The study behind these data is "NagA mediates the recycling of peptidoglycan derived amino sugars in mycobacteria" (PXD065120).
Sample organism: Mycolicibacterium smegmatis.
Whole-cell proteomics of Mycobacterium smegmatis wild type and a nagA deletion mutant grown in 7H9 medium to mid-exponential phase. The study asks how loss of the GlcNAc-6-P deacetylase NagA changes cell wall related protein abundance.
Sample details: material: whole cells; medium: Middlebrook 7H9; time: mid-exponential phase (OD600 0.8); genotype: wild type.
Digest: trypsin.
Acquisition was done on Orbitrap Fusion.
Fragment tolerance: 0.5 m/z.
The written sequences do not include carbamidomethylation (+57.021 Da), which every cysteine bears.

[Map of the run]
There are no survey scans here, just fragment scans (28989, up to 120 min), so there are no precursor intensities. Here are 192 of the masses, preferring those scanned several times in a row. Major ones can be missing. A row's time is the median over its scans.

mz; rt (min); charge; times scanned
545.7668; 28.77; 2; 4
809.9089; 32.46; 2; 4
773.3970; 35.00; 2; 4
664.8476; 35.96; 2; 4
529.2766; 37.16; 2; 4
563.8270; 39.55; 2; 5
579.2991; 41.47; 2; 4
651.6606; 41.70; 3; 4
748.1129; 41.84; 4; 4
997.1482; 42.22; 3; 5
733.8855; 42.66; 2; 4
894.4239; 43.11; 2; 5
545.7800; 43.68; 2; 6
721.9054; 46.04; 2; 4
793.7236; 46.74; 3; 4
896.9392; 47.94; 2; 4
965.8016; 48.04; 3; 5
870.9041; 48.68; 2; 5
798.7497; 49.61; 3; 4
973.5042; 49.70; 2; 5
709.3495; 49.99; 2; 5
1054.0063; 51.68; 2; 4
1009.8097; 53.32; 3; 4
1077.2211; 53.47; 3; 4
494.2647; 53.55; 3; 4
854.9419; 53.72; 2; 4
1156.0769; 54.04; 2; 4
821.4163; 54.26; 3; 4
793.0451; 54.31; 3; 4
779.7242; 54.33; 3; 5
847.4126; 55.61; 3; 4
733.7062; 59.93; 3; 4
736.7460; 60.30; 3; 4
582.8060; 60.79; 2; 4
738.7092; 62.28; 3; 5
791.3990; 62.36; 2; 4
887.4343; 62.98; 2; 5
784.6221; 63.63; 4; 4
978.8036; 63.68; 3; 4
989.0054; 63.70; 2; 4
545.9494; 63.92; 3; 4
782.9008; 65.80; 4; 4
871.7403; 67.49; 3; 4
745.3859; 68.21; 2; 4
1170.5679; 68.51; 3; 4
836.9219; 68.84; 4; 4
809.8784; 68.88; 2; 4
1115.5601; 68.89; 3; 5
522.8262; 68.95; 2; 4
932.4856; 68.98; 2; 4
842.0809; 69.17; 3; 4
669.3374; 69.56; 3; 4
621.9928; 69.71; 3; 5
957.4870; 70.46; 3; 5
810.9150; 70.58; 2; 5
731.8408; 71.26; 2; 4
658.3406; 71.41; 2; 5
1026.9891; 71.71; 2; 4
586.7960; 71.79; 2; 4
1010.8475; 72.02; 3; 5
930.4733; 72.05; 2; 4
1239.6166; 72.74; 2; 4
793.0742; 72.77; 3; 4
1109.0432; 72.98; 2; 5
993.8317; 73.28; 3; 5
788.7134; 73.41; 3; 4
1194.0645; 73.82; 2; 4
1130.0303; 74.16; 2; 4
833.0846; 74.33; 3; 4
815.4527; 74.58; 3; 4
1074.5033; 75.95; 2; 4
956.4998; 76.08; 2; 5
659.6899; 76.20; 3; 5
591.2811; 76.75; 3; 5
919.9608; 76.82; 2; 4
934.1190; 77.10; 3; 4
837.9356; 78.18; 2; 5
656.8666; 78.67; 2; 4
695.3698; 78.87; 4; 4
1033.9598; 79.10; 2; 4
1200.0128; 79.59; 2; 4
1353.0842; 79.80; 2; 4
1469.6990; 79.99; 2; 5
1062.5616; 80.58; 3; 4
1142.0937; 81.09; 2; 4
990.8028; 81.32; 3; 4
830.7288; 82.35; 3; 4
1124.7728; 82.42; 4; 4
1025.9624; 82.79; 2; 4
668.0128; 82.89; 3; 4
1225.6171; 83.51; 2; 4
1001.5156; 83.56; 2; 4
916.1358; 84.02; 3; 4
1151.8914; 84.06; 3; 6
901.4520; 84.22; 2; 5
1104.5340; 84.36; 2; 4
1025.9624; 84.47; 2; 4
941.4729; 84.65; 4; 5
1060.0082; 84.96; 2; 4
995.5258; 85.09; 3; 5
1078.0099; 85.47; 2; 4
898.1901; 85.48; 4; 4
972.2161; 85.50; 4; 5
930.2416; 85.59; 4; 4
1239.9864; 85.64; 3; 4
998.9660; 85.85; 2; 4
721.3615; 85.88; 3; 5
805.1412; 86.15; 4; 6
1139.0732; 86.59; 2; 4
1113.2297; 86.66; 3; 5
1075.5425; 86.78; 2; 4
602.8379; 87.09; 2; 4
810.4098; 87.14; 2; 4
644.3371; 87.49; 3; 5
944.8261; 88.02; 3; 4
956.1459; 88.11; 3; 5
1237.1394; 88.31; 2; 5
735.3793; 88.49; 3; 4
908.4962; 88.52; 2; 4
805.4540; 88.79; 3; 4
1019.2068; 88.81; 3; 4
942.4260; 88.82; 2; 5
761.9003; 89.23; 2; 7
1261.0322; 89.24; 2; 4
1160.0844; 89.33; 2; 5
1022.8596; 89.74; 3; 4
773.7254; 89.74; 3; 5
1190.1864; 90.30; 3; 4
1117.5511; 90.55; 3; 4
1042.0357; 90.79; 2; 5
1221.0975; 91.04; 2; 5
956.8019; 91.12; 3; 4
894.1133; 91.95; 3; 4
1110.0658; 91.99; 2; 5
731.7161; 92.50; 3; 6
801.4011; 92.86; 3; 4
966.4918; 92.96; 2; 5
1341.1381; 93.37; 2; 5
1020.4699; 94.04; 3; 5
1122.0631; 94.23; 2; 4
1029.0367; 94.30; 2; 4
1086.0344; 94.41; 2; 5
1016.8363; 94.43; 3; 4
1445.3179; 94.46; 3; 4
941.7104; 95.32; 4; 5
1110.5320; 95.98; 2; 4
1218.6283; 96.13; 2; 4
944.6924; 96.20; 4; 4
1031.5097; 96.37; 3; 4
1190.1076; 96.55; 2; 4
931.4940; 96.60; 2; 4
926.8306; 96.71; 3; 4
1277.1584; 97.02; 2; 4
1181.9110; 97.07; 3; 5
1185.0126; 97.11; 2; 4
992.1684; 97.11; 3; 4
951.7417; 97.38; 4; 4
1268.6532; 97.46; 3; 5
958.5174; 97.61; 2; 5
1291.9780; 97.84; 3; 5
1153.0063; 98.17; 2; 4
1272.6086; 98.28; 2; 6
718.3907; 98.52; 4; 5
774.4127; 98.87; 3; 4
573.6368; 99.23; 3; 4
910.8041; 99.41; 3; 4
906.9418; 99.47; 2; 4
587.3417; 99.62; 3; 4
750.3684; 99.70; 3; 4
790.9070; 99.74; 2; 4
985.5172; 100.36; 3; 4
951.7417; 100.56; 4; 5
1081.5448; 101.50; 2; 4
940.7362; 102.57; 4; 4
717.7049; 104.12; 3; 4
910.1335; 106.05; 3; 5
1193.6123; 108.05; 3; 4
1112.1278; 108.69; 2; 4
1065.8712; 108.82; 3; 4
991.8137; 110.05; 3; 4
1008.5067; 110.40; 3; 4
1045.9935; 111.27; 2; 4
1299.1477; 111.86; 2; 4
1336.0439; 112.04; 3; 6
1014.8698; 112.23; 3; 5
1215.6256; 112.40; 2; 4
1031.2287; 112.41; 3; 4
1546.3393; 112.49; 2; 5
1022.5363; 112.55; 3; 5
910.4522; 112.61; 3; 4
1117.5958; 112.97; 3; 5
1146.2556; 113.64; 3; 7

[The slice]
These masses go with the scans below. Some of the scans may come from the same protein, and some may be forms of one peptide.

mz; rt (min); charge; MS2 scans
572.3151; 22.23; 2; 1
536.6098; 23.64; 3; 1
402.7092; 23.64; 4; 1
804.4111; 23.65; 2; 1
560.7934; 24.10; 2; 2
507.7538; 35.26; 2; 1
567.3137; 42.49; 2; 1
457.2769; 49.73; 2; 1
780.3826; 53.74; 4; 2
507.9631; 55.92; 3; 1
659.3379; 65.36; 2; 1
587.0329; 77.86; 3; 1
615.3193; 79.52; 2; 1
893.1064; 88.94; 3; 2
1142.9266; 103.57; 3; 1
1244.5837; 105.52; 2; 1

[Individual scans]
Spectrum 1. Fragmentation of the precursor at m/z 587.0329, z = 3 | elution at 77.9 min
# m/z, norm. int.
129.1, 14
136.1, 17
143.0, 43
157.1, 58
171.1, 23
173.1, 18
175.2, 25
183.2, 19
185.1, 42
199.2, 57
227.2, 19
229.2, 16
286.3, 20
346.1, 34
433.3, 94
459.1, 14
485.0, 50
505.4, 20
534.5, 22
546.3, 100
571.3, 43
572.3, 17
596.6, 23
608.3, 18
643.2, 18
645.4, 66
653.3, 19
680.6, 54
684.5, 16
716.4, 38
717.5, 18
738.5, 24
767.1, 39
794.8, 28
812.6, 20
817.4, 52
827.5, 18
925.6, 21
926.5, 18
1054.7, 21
Fragment ions:
| m/z | ion |
|---|---|
| 157.1 | y1-H2O |
| 175.2 | y1 |
| 199.2 | a2 |
| 227.2 | b2 |
| 286.3 | y5^2 |
| 571.3 | y5 |
| 572.3 | y5+i |
| 596.6 | y10^2 |
| 653.3 | y11^2 |
| 684.5 | y6 |
| 767.1 | y13^2 |
| 812.6 | y7 |
| 925.6 | y8 |
| 1054.7 | y9 |
Sequences that fit:
#1 LIVELHELKLPIVSR (99%)
From: Zinc-ribbon domain-containing protein (MSMEI_2944, I7FL11)

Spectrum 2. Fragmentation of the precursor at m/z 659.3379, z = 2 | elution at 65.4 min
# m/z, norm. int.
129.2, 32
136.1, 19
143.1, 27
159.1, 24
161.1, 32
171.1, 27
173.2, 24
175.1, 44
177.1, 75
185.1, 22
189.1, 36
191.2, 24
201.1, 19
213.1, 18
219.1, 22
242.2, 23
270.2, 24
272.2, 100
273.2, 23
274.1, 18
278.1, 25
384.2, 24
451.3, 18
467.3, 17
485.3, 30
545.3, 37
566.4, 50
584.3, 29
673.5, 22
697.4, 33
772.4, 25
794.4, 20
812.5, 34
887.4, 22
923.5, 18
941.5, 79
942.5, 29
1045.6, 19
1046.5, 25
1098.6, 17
Fragment ions:
| m/z | ion |
|---|---|
| 159.1 | y2-H2O |
| 177.1 | y2 |
| 219.1 | a2 |
| 278.1 | y3 |
| 384.2 | b3 |
| 467.3 | b4-H2O |
| 485.3 | b4 |
| 566.4 | b5-H2O |
| 584.3 | b5 |
| 697.4 | b6 |
| 794.4 | b7-H2O |
| 812.5 | b7 |
| 923.5 | b8-H2O |
| 941.5 | b8 |
| 942.5 | b8+i |
Sequences that fit:
#1 FVHTVIDEVTSA (99%)
From: Zinc-ribbon domain-containing protein (MSMEI_2944, I7FL11)

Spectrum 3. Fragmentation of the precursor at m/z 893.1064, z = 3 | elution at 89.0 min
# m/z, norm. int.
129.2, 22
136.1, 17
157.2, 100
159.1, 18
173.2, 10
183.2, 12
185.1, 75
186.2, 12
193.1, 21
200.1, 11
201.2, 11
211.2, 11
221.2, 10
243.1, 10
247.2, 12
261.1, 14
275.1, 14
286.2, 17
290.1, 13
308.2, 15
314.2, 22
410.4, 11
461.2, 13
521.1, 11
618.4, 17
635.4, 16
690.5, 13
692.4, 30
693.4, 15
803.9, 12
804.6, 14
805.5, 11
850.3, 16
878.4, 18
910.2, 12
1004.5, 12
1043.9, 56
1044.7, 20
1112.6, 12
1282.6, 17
Fragment ions:
| m/z | ion |
|---|---|
| 129.2 | y1-H2O |
| 136.1 | Imm-Y |
| 157.2 | a2 |
| 159.1 | Imm-W |
| 185.1 | b2 |
| 243.1 | y2-H2O |
| 261.1 | y2 |
| 286.2 | a3 |
| 314.2 | b3 |
| 618.4 | y5-NH3 |
| 635.4 | y5 |
| 692.4 | y6 |
| 693.4 | y6+i |
| 878.4 | y8 |
| 910.2 | y17^2 |
| 1043.9 | y20^2 |
| 1112.6 | y10 |
| 1282.6 | y12 |
Sequences that fit:
#1 ALEYDPGLAAAHWGIAYSVGPNYNK (90%)
From: Tetratricopeptide TPR_2 (MSMEI_3492, I7FER1)

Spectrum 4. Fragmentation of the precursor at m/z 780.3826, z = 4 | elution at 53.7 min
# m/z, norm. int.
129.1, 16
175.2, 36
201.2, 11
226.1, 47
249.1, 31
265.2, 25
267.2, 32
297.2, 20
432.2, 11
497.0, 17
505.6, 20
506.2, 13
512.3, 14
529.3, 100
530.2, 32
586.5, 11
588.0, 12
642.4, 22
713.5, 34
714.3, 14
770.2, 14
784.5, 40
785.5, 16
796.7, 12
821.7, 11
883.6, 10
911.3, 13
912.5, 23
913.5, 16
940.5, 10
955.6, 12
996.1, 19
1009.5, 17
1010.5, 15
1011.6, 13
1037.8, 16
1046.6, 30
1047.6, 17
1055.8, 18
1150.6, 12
Fragment ions:
| m/z | ion |
|---|---|
| 175.2 | y1 |
| 249.1 | b2-H2O |
| 265.2 | y5^2 |
| 267.2 | b2 |
| 432.2 | y4 |
| 505.6 | y10^2 |
| 512.3 | y5-NH3 |
| 529.3 | y5 |
| 530.2 | y5+i |
| 642.4 | y6 |
| 713.5 | y7 |
| 714.3 | y7+i |
| 784.5 | y8 |
| 785.5 | y8+i |
| 883.6 | b8 |
| 912.5 | y9 |
| 913.5 | y9+i |
| 996.1 | b17-H2O^2 |
| 1009.5 | y10 |
| 1046.6 | b9 |
| 1047.6 | b9+i |
| 1055.8 | b18^2 |
Sequences that fit:
#1 EHPGVLHLYIHTM[+15.9949]EM[+15.9949]STTPQAALPAADR (90%)
From: Tetratricopeptide TPR_2 (MSMEI_3492, I7FER1)

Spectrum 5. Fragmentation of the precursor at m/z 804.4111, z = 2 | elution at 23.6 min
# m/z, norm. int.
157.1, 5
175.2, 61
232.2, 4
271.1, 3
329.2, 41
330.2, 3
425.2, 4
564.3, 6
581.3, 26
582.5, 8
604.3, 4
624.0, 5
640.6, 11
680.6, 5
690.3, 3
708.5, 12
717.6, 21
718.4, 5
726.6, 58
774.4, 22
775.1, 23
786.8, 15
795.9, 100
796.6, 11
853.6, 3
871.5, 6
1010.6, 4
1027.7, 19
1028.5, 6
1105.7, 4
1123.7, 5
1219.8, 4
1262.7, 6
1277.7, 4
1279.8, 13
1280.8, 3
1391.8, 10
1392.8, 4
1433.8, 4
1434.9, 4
Fragment ions:
| m/z | ion |
|---|---|
| 157.1 | y1-H2O |
| 175.2 | y1 |
| 329.2 | b3 |
| 564.3 | b5-NH3 |
| 581.3 | b5 |
| 582.5 | b5+i |
| 640.6 | y10^2 |
| 708.5 | b12-H2O^2 |
| 717.6 | b12^2 or y12-H2O^2 |
| 726.6 | y12^2 |
| 795.9 | prec-H2O^2 |
| 1027.7 | y8 |
| 1028.5 | y8+i |
| 1262.7 | y10-NH3 |
| 1277.7 | b11 |
| 1279.8 | y10 |
| 1280.8 | y10+i |
| 1434.9 | y12-NH3 |
Sequences that fit:
#1 RGDHDVAFEHLRR (99%)
From: Tetratricopeptide TPR_2 (MSMEI_3492, I7FER1)

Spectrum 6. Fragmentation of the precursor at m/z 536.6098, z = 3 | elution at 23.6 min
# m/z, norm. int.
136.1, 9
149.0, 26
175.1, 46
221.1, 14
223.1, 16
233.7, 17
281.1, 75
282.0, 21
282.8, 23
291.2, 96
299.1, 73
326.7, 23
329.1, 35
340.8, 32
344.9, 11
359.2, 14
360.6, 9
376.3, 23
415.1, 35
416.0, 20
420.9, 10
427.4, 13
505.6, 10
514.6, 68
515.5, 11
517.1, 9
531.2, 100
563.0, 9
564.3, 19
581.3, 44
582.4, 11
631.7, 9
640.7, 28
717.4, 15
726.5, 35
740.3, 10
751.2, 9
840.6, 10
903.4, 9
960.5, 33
Same neutral mass as scan 5, in a different charge state and at about the same time. Shared peaks include scan 5's b3, y1, y10^2 and y12^2.
Fragment ions:
| m/z | ion |
|---|---|
| 175.1 | y1 |
| 233.7 | b4^2 |
| 291.2 | b5^2 or y4^2 |
| 329.1 | b3 |
| 340.8 | b6^2 |
| 376.3 | b7^2 |
| 427.4 | y10^3 or y3-NH3 |
| 514.6 | y8^2 or b9^2 |
| 564.3 | b5-NH3 or y4-NH3 |
| 581.3 | y4 or b5 |
| 640.7 | y10^2 |
| 717.4 | b12^2 or y12-H2O^2 |
| 726.5 | y12^2 |
| 751.2 | b7 |
Sequences that fit:
#1 RGDHDVAFEHLRR (99%)
From: Tetratricopeptide TPR_2 (MSMEI_3492, I7FER1)

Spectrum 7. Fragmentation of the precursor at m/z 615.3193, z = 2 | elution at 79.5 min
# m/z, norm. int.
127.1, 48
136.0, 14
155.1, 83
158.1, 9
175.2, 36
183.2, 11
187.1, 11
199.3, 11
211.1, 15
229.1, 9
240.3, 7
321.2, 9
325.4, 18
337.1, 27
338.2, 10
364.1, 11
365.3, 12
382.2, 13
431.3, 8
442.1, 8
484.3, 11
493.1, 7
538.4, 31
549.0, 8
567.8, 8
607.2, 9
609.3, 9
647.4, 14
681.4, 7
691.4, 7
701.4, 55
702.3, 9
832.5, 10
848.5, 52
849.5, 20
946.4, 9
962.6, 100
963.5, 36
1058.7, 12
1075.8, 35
Fragment ions:
| m/z | ion |
|---|---|
| 127.1 | a2 |
| 136.0 | Imm-Y |
| 155.1 | b2 |
| 158.1 | y1-NH3 |
| 175.2 | y1 |
| 240.3 | a3 |
| 321.2 | y2-NH3 |
| 364.1 | b4-H2O |
| 365.3 | b4-NH3 |
| 382.2 | b4 |
| 538.4 | y4 |
| 701.4 | y5 |
| 702.3 | y5+i |
| 848.5 | y6 |
| 849.5 | y6+i |
| 962.6 | y7 |
| 963.5 | y7+i |
| 1075.8 | y8 |
Sequences that fit:
#1 GPLNFYSLYR (99%)
From: Tetratricopeptide TPR_2 (MSMEI_3492, I7FER1)

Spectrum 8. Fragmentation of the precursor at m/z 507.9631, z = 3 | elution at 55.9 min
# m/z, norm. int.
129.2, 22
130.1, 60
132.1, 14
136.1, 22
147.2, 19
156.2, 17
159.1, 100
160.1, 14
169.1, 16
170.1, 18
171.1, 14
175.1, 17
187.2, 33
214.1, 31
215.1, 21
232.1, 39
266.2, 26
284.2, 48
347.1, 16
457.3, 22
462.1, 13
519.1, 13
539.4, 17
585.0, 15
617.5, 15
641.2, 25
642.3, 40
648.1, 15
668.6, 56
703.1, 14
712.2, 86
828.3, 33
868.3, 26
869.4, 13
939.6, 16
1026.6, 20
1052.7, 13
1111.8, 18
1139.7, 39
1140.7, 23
Fragment ions:
| m/z | ion |
|---|---|
| 129.2 | y1-H2O |
| 147.2 | y1 |
| 159.1 | a2 |
| 169.1 | b2-H2O |
| 187.2 | b2 |
| 266.2 | y2-H2O |
| 284.2 | y2 |
| 519.1 | y9^2 or b10-H2O^2 |
| 539.4 | y5 |
| 642.3 | b6 |
| 668.6 | y12^2 |
| 703.1 | y13-H2O^2 |
| 712.2 | y13^2 |
Sequences that fit:
#1 VSAVERDLIAALHK (99%)
From: Tetratricopeptide TPR_2 (MSMEI_3492, I7FER1)

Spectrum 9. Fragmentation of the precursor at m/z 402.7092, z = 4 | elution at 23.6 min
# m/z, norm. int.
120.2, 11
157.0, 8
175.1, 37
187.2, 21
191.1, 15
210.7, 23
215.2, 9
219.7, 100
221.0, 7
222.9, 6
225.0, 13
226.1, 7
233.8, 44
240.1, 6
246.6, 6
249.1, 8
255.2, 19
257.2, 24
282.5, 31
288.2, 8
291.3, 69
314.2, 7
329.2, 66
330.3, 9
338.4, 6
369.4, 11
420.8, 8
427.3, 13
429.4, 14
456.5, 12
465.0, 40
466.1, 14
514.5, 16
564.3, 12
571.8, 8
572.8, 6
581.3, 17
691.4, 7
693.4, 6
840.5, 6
Same neutral mass as scan 6, at another charge and at about the same time. Shared peaks include scan 6's b3, b4^2 and y1.
Fragment ions:
| m/z | ion |
|---|---|
| 120.2 | Imm-F |
| 157.0 | y1-H2O |
| 175.1 | y1 |
| 222.9 | y3^2 |
| 233.8 | b4^2 |
| 291.3 | b5^2 or y4^2 |
| 314.2 | y2-NH3 |
| 329.2 | b3 |
| 427.3 | y3-NH3 or y10^3 |
| 429.4 | y6^2 |
| 465.0 | y7^2 |
| 514.5 | y8^2 or b9^2 |
| 564.3 | b5-NH3 or y4-NH3 |
| 571.8 | y9^2 |
| 581.3 | y4 or b5 |
| 693.4 | y5-NH3 |
| 840.5 | y6-NH3 |
Sequences that fit:
#1 RGDHDVAFEHLRR (99%)
From: Tetratricopeptide TPR_2 (MSMEI_3492, I7FER1)

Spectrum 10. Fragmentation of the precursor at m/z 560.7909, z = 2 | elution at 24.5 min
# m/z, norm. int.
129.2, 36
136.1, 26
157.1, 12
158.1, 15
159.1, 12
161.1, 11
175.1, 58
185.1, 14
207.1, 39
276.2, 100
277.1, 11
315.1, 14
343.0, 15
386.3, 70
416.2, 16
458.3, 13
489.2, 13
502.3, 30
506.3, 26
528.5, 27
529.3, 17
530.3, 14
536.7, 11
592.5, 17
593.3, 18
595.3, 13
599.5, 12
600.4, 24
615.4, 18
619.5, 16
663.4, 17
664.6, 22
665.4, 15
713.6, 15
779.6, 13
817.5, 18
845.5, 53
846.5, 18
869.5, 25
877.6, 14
Fragment ions:
| m/z | ion |
|---|---|
| 136.1 | Imm-Y |
| 157.1 | y1-H2O |
| 175.1 | y1 |
| 207.1 | a2 |
| 276.2 | y2 |
| 386.3 | y6^2 |
| 489.2 | b4-NH3 |
| 502.3 | y4 |
| 506.3 | b4 |
| 615.4 | y5 |
| 619.5 | b5 |
| 845.5 | b7 |
| 846.5 | b7+i |
| 869.5 | y7-NH3 |
Sequences that fit:
#1 AYDRIPETR (99%)
From: Tetratricopeptide TPR_2 (MSMEI_3492, I7FER1)

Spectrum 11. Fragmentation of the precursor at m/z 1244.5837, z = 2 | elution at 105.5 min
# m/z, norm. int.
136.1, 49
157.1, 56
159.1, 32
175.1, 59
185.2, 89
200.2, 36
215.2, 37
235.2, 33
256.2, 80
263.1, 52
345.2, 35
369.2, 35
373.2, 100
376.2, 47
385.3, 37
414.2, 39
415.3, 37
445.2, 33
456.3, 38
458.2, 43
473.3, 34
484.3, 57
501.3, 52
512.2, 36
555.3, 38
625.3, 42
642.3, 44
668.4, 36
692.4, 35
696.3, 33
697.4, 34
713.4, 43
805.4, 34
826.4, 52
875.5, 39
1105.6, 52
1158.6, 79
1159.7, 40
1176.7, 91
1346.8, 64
Fragment ions:
| m/z | ion |
|---|---|
| 136.1 | Imm-Y |
| 157.1 | a2 or y1-H2O |
| 159.1 | Imm-W |
| 175.1 | y1 |
| 185.2 | b2 |
| 256.2 | b3 |
| 369.2 | b4 |
| 373.2 | y3 |
| 456.3 | a5 |
| 484.3 | b5 |
| 501.3 | y4 |
| 696.3 | b7-NH3 |
| 713.4 | b7 |
| 826.4 | b8 |
| 875.5 | y7 |
| 1158.6 | y9 |
| 1159.7 | y9+i |
Sequences that fit:
#1 AIALDDNLPYDEPWGWMQPTR (99%)
From: Tetratricopeptide TPR_2 (MSMEI_3492, I7FER1)

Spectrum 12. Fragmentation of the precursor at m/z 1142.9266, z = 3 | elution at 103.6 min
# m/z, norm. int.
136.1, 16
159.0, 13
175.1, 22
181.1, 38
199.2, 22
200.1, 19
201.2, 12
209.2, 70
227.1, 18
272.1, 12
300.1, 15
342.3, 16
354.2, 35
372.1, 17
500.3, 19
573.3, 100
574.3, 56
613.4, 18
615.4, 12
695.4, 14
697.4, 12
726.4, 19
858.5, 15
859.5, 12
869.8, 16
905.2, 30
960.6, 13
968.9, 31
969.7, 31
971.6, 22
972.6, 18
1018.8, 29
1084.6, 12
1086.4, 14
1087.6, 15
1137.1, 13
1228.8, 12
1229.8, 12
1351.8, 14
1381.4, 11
Fragment ions:
| m/z | ion |
|---|---|
| 136.1 | Imm-Y |
| 175.1 | y1 |
| 181.1 | a2 |
| 209.2 | b2 |
| 354.2 | b3-H2O |
| 372.1 | b3 |
| 500.3 | b5 |
| 573.3 | y5 |
| 613.4 | b6 |
| 726.4 | b7 |
| 858.5 | y8 |
| 869.8 | b16^2 |
| 905.2 | b17^2 |
| 968.9 | b18^2 |
| 971.6 | y9 |
| 1018.8 | b19^2 |
| 1137.1 | prec-H2O^3 |
| 1228.8 | y12 or b23^2 |
Sequences that fit:
#1 HAYGALLLEQGRVEEAAQVYAADLGLDPTLSR (90%)
From: Tetratricopeptide TPR_2 (MSMEI_3492, I7FER1)

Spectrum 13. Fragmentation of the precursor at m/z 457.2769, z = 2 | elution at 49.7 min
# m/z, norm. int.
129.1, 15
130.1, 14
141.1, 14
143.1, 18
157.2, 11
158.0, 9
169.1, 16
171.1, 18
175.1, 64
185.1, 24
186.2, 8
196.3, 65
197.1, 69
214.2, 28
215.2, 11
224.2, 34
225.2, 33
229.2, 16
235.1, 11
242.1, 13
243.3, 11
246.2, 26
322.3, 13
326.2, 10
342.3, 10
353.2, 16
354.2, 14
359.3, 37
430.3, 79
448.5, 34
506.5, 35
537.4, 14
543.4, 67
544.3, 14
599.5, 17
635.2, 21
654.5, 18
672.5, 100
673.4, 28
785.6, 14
Fragment ions:
| m/z | ion |
|---|---|
| 157.2 | y1-H2O |
| 175.1 | y1 |
| 214.2 | a2 |
| 224.2 | b2-H2O |
| 229.2 | y2-NH3 |
| 242.1 | b2 |
| 246.2 | y2 |
| 342.3 | y3-NH3 |
| 353.2 | b3-H2O |
| 359.3 | y3 |
| 430.3 | y4 |
| 448.5 | prec-H2O^2 |
| 537.4 | b5-H2O |
| 543.4 | y5 |
| 544.3 | y5+i |
| 672.5 | y6 |
| 673.4 | y6+i |
| 785.6 | y7 |
Sequences that fit:
#1 QLELALAR (99%)
From: Tetratricopeptide TPR_2 (MSMEI_3492, I7FER1)

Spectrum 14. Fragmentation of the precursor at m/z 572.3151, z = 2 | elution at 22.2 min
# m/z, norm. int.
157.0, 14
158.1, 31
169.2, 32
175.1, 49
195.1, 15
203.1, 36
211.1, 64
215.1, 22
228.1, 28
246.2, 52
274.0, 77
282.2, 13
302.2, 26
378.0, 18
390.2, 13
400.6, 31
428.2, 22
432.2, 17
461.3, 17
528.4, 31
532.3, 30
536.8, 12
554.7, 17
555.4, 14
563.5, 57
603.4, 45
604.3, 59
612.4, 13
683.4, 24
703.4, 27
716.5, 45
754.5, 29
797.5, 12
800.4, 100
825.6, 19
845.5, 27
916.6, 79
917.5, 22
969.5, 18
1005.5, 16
Fragment ions:
| m/z | ion |
|---|---|
| 158.1 | y1-NH3 |
| 175.1 | y1 |
| 211.1 | b2-NH3 |
| 215.1 | y2-NH3 |
| 228.1 | b2 |
| 282.2 | b3-NH3 |
| 302.2 | y3-NH3 or y7^2 |
| 390.2 | y4 |
| 428.2 | b4 |
| 461.3 | y5 |
| 532.3 | y6 |
| 536.8 | y11^2 |
| 563.5 | prec-H2O^2 |
| 603.4 | y7 |
| 612.4 | b6 |
| 683.4 | b7 |
| 716.5 | y8 |
| 754.5 | b8 |
| 797.5 | a9 |
| 825.6 | b9 |
| 845.5 | y9 |
| 916.6 | y10 |
| 917.5 | y10+i |
| 969.5 | b11 |
Sequences that fit:
#1 ARAELAAAASGR (99%)
From: Tetratricopeptide TPR_2 (MSMEI_3492, I7FER1)

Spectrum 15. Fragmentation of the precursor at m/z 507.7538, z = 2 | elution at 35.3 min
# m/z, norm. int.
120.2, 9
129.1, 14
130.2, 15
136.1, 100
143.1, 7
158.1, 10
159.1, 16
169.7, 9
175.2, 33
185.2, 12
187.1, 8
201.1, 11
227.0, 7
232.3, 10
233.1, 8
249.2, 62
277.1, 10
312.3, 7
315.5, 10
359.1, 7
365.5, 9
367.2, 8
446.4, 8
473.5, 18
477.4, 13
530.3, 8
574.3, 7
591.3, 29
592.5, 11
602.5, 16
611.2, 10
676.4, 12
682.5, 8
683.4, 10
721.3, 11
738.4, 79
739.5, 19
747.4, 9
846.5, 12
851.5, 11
Fragment ions:
| m/z | ion |
|---|---|
| 120.2 | Imm-F |
| 158.1 | y1-NH3 |
| 175.2 | y1 |
| 249.2 | a2 |
| 277.1 | b2 |
| 477.4 | y4 |
| 574.3 | y5-NH3 |
| 591.3 | y5 |
| 721.3 | y6-NH3 |
| 738.4 | y6 |
| 739.5 | y6+i |
| 851.5 | y7 |
Sequences that fit:
#1 YLFNNTSR (99%)
From: Tetratricopeptide TPR_2 (MSMEI_3492, I7FER1)

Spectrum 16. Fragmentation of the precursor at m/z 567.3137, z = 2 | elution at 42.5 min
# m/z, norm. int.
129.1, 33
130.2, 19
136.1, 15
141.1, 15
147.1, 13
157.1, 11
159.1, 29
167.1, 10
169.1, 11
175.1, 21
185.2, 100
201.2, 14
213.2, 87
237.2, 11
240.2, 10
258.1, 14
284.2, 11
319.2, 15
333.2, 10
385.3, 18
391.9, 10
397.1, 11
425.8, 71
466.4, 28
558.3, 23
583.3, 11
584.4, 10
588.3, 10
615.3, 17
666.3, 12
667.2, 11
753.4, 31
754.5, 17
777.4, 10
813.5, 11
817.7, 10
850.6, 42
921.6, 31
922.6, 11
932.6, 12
Fragment ions:
| m/z | ion |
|---|---|
| 129.1 | y1-H2O |
| 147.1 | y1 |
| 185.2 | a2 |
| 201.2 | y2-NH3 |
| 213.2 | b2 |
| 284.2 | b3 |
| 319.2 | y3 |
| 425.8 | y8^2 |
| 466.4 | y4 |
| 558.3 | prec-H2O^2 |
| 666.3 | y6 |
| 753.4 | y7 |
| 754.5 | y7+i |
| 850.6 | y8 |
| 921.6 | y9 |
| 922.6 | y9+i |
Sequences that fit:
#1 LVAPSAEFTAK (99%)
From: Zinc-ribbon domain-containing protein (MSMEI_2944, I7FL11)

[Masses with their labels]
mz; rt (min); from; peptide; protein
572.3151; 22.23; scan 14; ARAELAAAASGR; Tetratricopeptide TPR_2 (I7FER1)
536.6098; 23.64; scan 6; RGDHDVAFEHLRR; Tetratricopeptide TPR_2 (I7FER1)
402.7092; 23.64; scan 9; RGDHDVAFEHLRR; Tetratricopeptide TPR_2 (I7FER1)
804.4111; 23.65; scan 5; RGDHDVAFEHLRR; Tetratricopeptide TPR_2 (I7FER1)
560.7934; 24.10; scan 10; AYDRIPETR; Tetratricopeptide TPR_2 (I7FER1)
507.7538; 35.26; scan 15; YLFNNTSR; Tetratricopeptide TPR_2 (I7FER1)
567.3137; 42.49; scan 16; LVAPSAEFTAK; Zinc-ribbon domain-containing protein (I7FL11)
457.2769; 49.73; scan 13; QLELALAR; Tetratricopeptide TPR_2 (I7FER1)
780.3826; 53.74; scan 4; EHPGVLHLYIHTM[+15.9949]EM[+15.9949]STTPQAALPAADR; Tetratricopeptide TPR_2 (I7FER1)
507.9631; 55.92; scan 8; VSAVERDLIAALHK; Tetratricopeptide TPR_2 (I7FER1)
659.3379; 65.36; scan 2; FVHTVIDEVTSA; Zinc-ribbon domain-containing protein (I7FL11)
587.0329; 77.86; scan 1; LIVELHELKLPIVSR; Zinc-ribbon domain-containing protein (I7FL11)
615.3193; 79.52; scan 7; GPLNFYSLYR; Tetratricopeptide TPR_2 (I7FER1)
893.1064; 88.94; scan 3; ALEYDPGLAAAHWGIAYSVGPNYNK; Tetratricopeptide TPR_2 (I7FER1)
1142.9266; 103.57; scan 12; HAYGALLLEQGRVEEAAQVYAADLGLDPTLSR; Tetratricopeptide TPR_2 (I7FER1)
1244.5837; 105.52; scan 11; AIALDDNLPYDEPWGWMQPTR; Tetratricopeptide TPR_2 (I7FER1)

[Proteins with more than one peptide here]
- Scans 1, 2 and 16: 3 peptides of Zinc-ribbon domain-containing protein (MSMEI_2944, I7FL11). These scans cover residues 111-125, 196-206 and 331-342 of its 342 residues.
- Scans 3, 4, 5, 6, 7, 8, 9, 10, 11, 12, 13, 14 and 15: 11 peptides of Tetratricopeptide TPR_2 (MSMEI_3492, I7FER1). These scans cover residues 69-93, 110-135, 220-247, 294-303, 416-432, 450-515 and 548-555 of its 577 residues.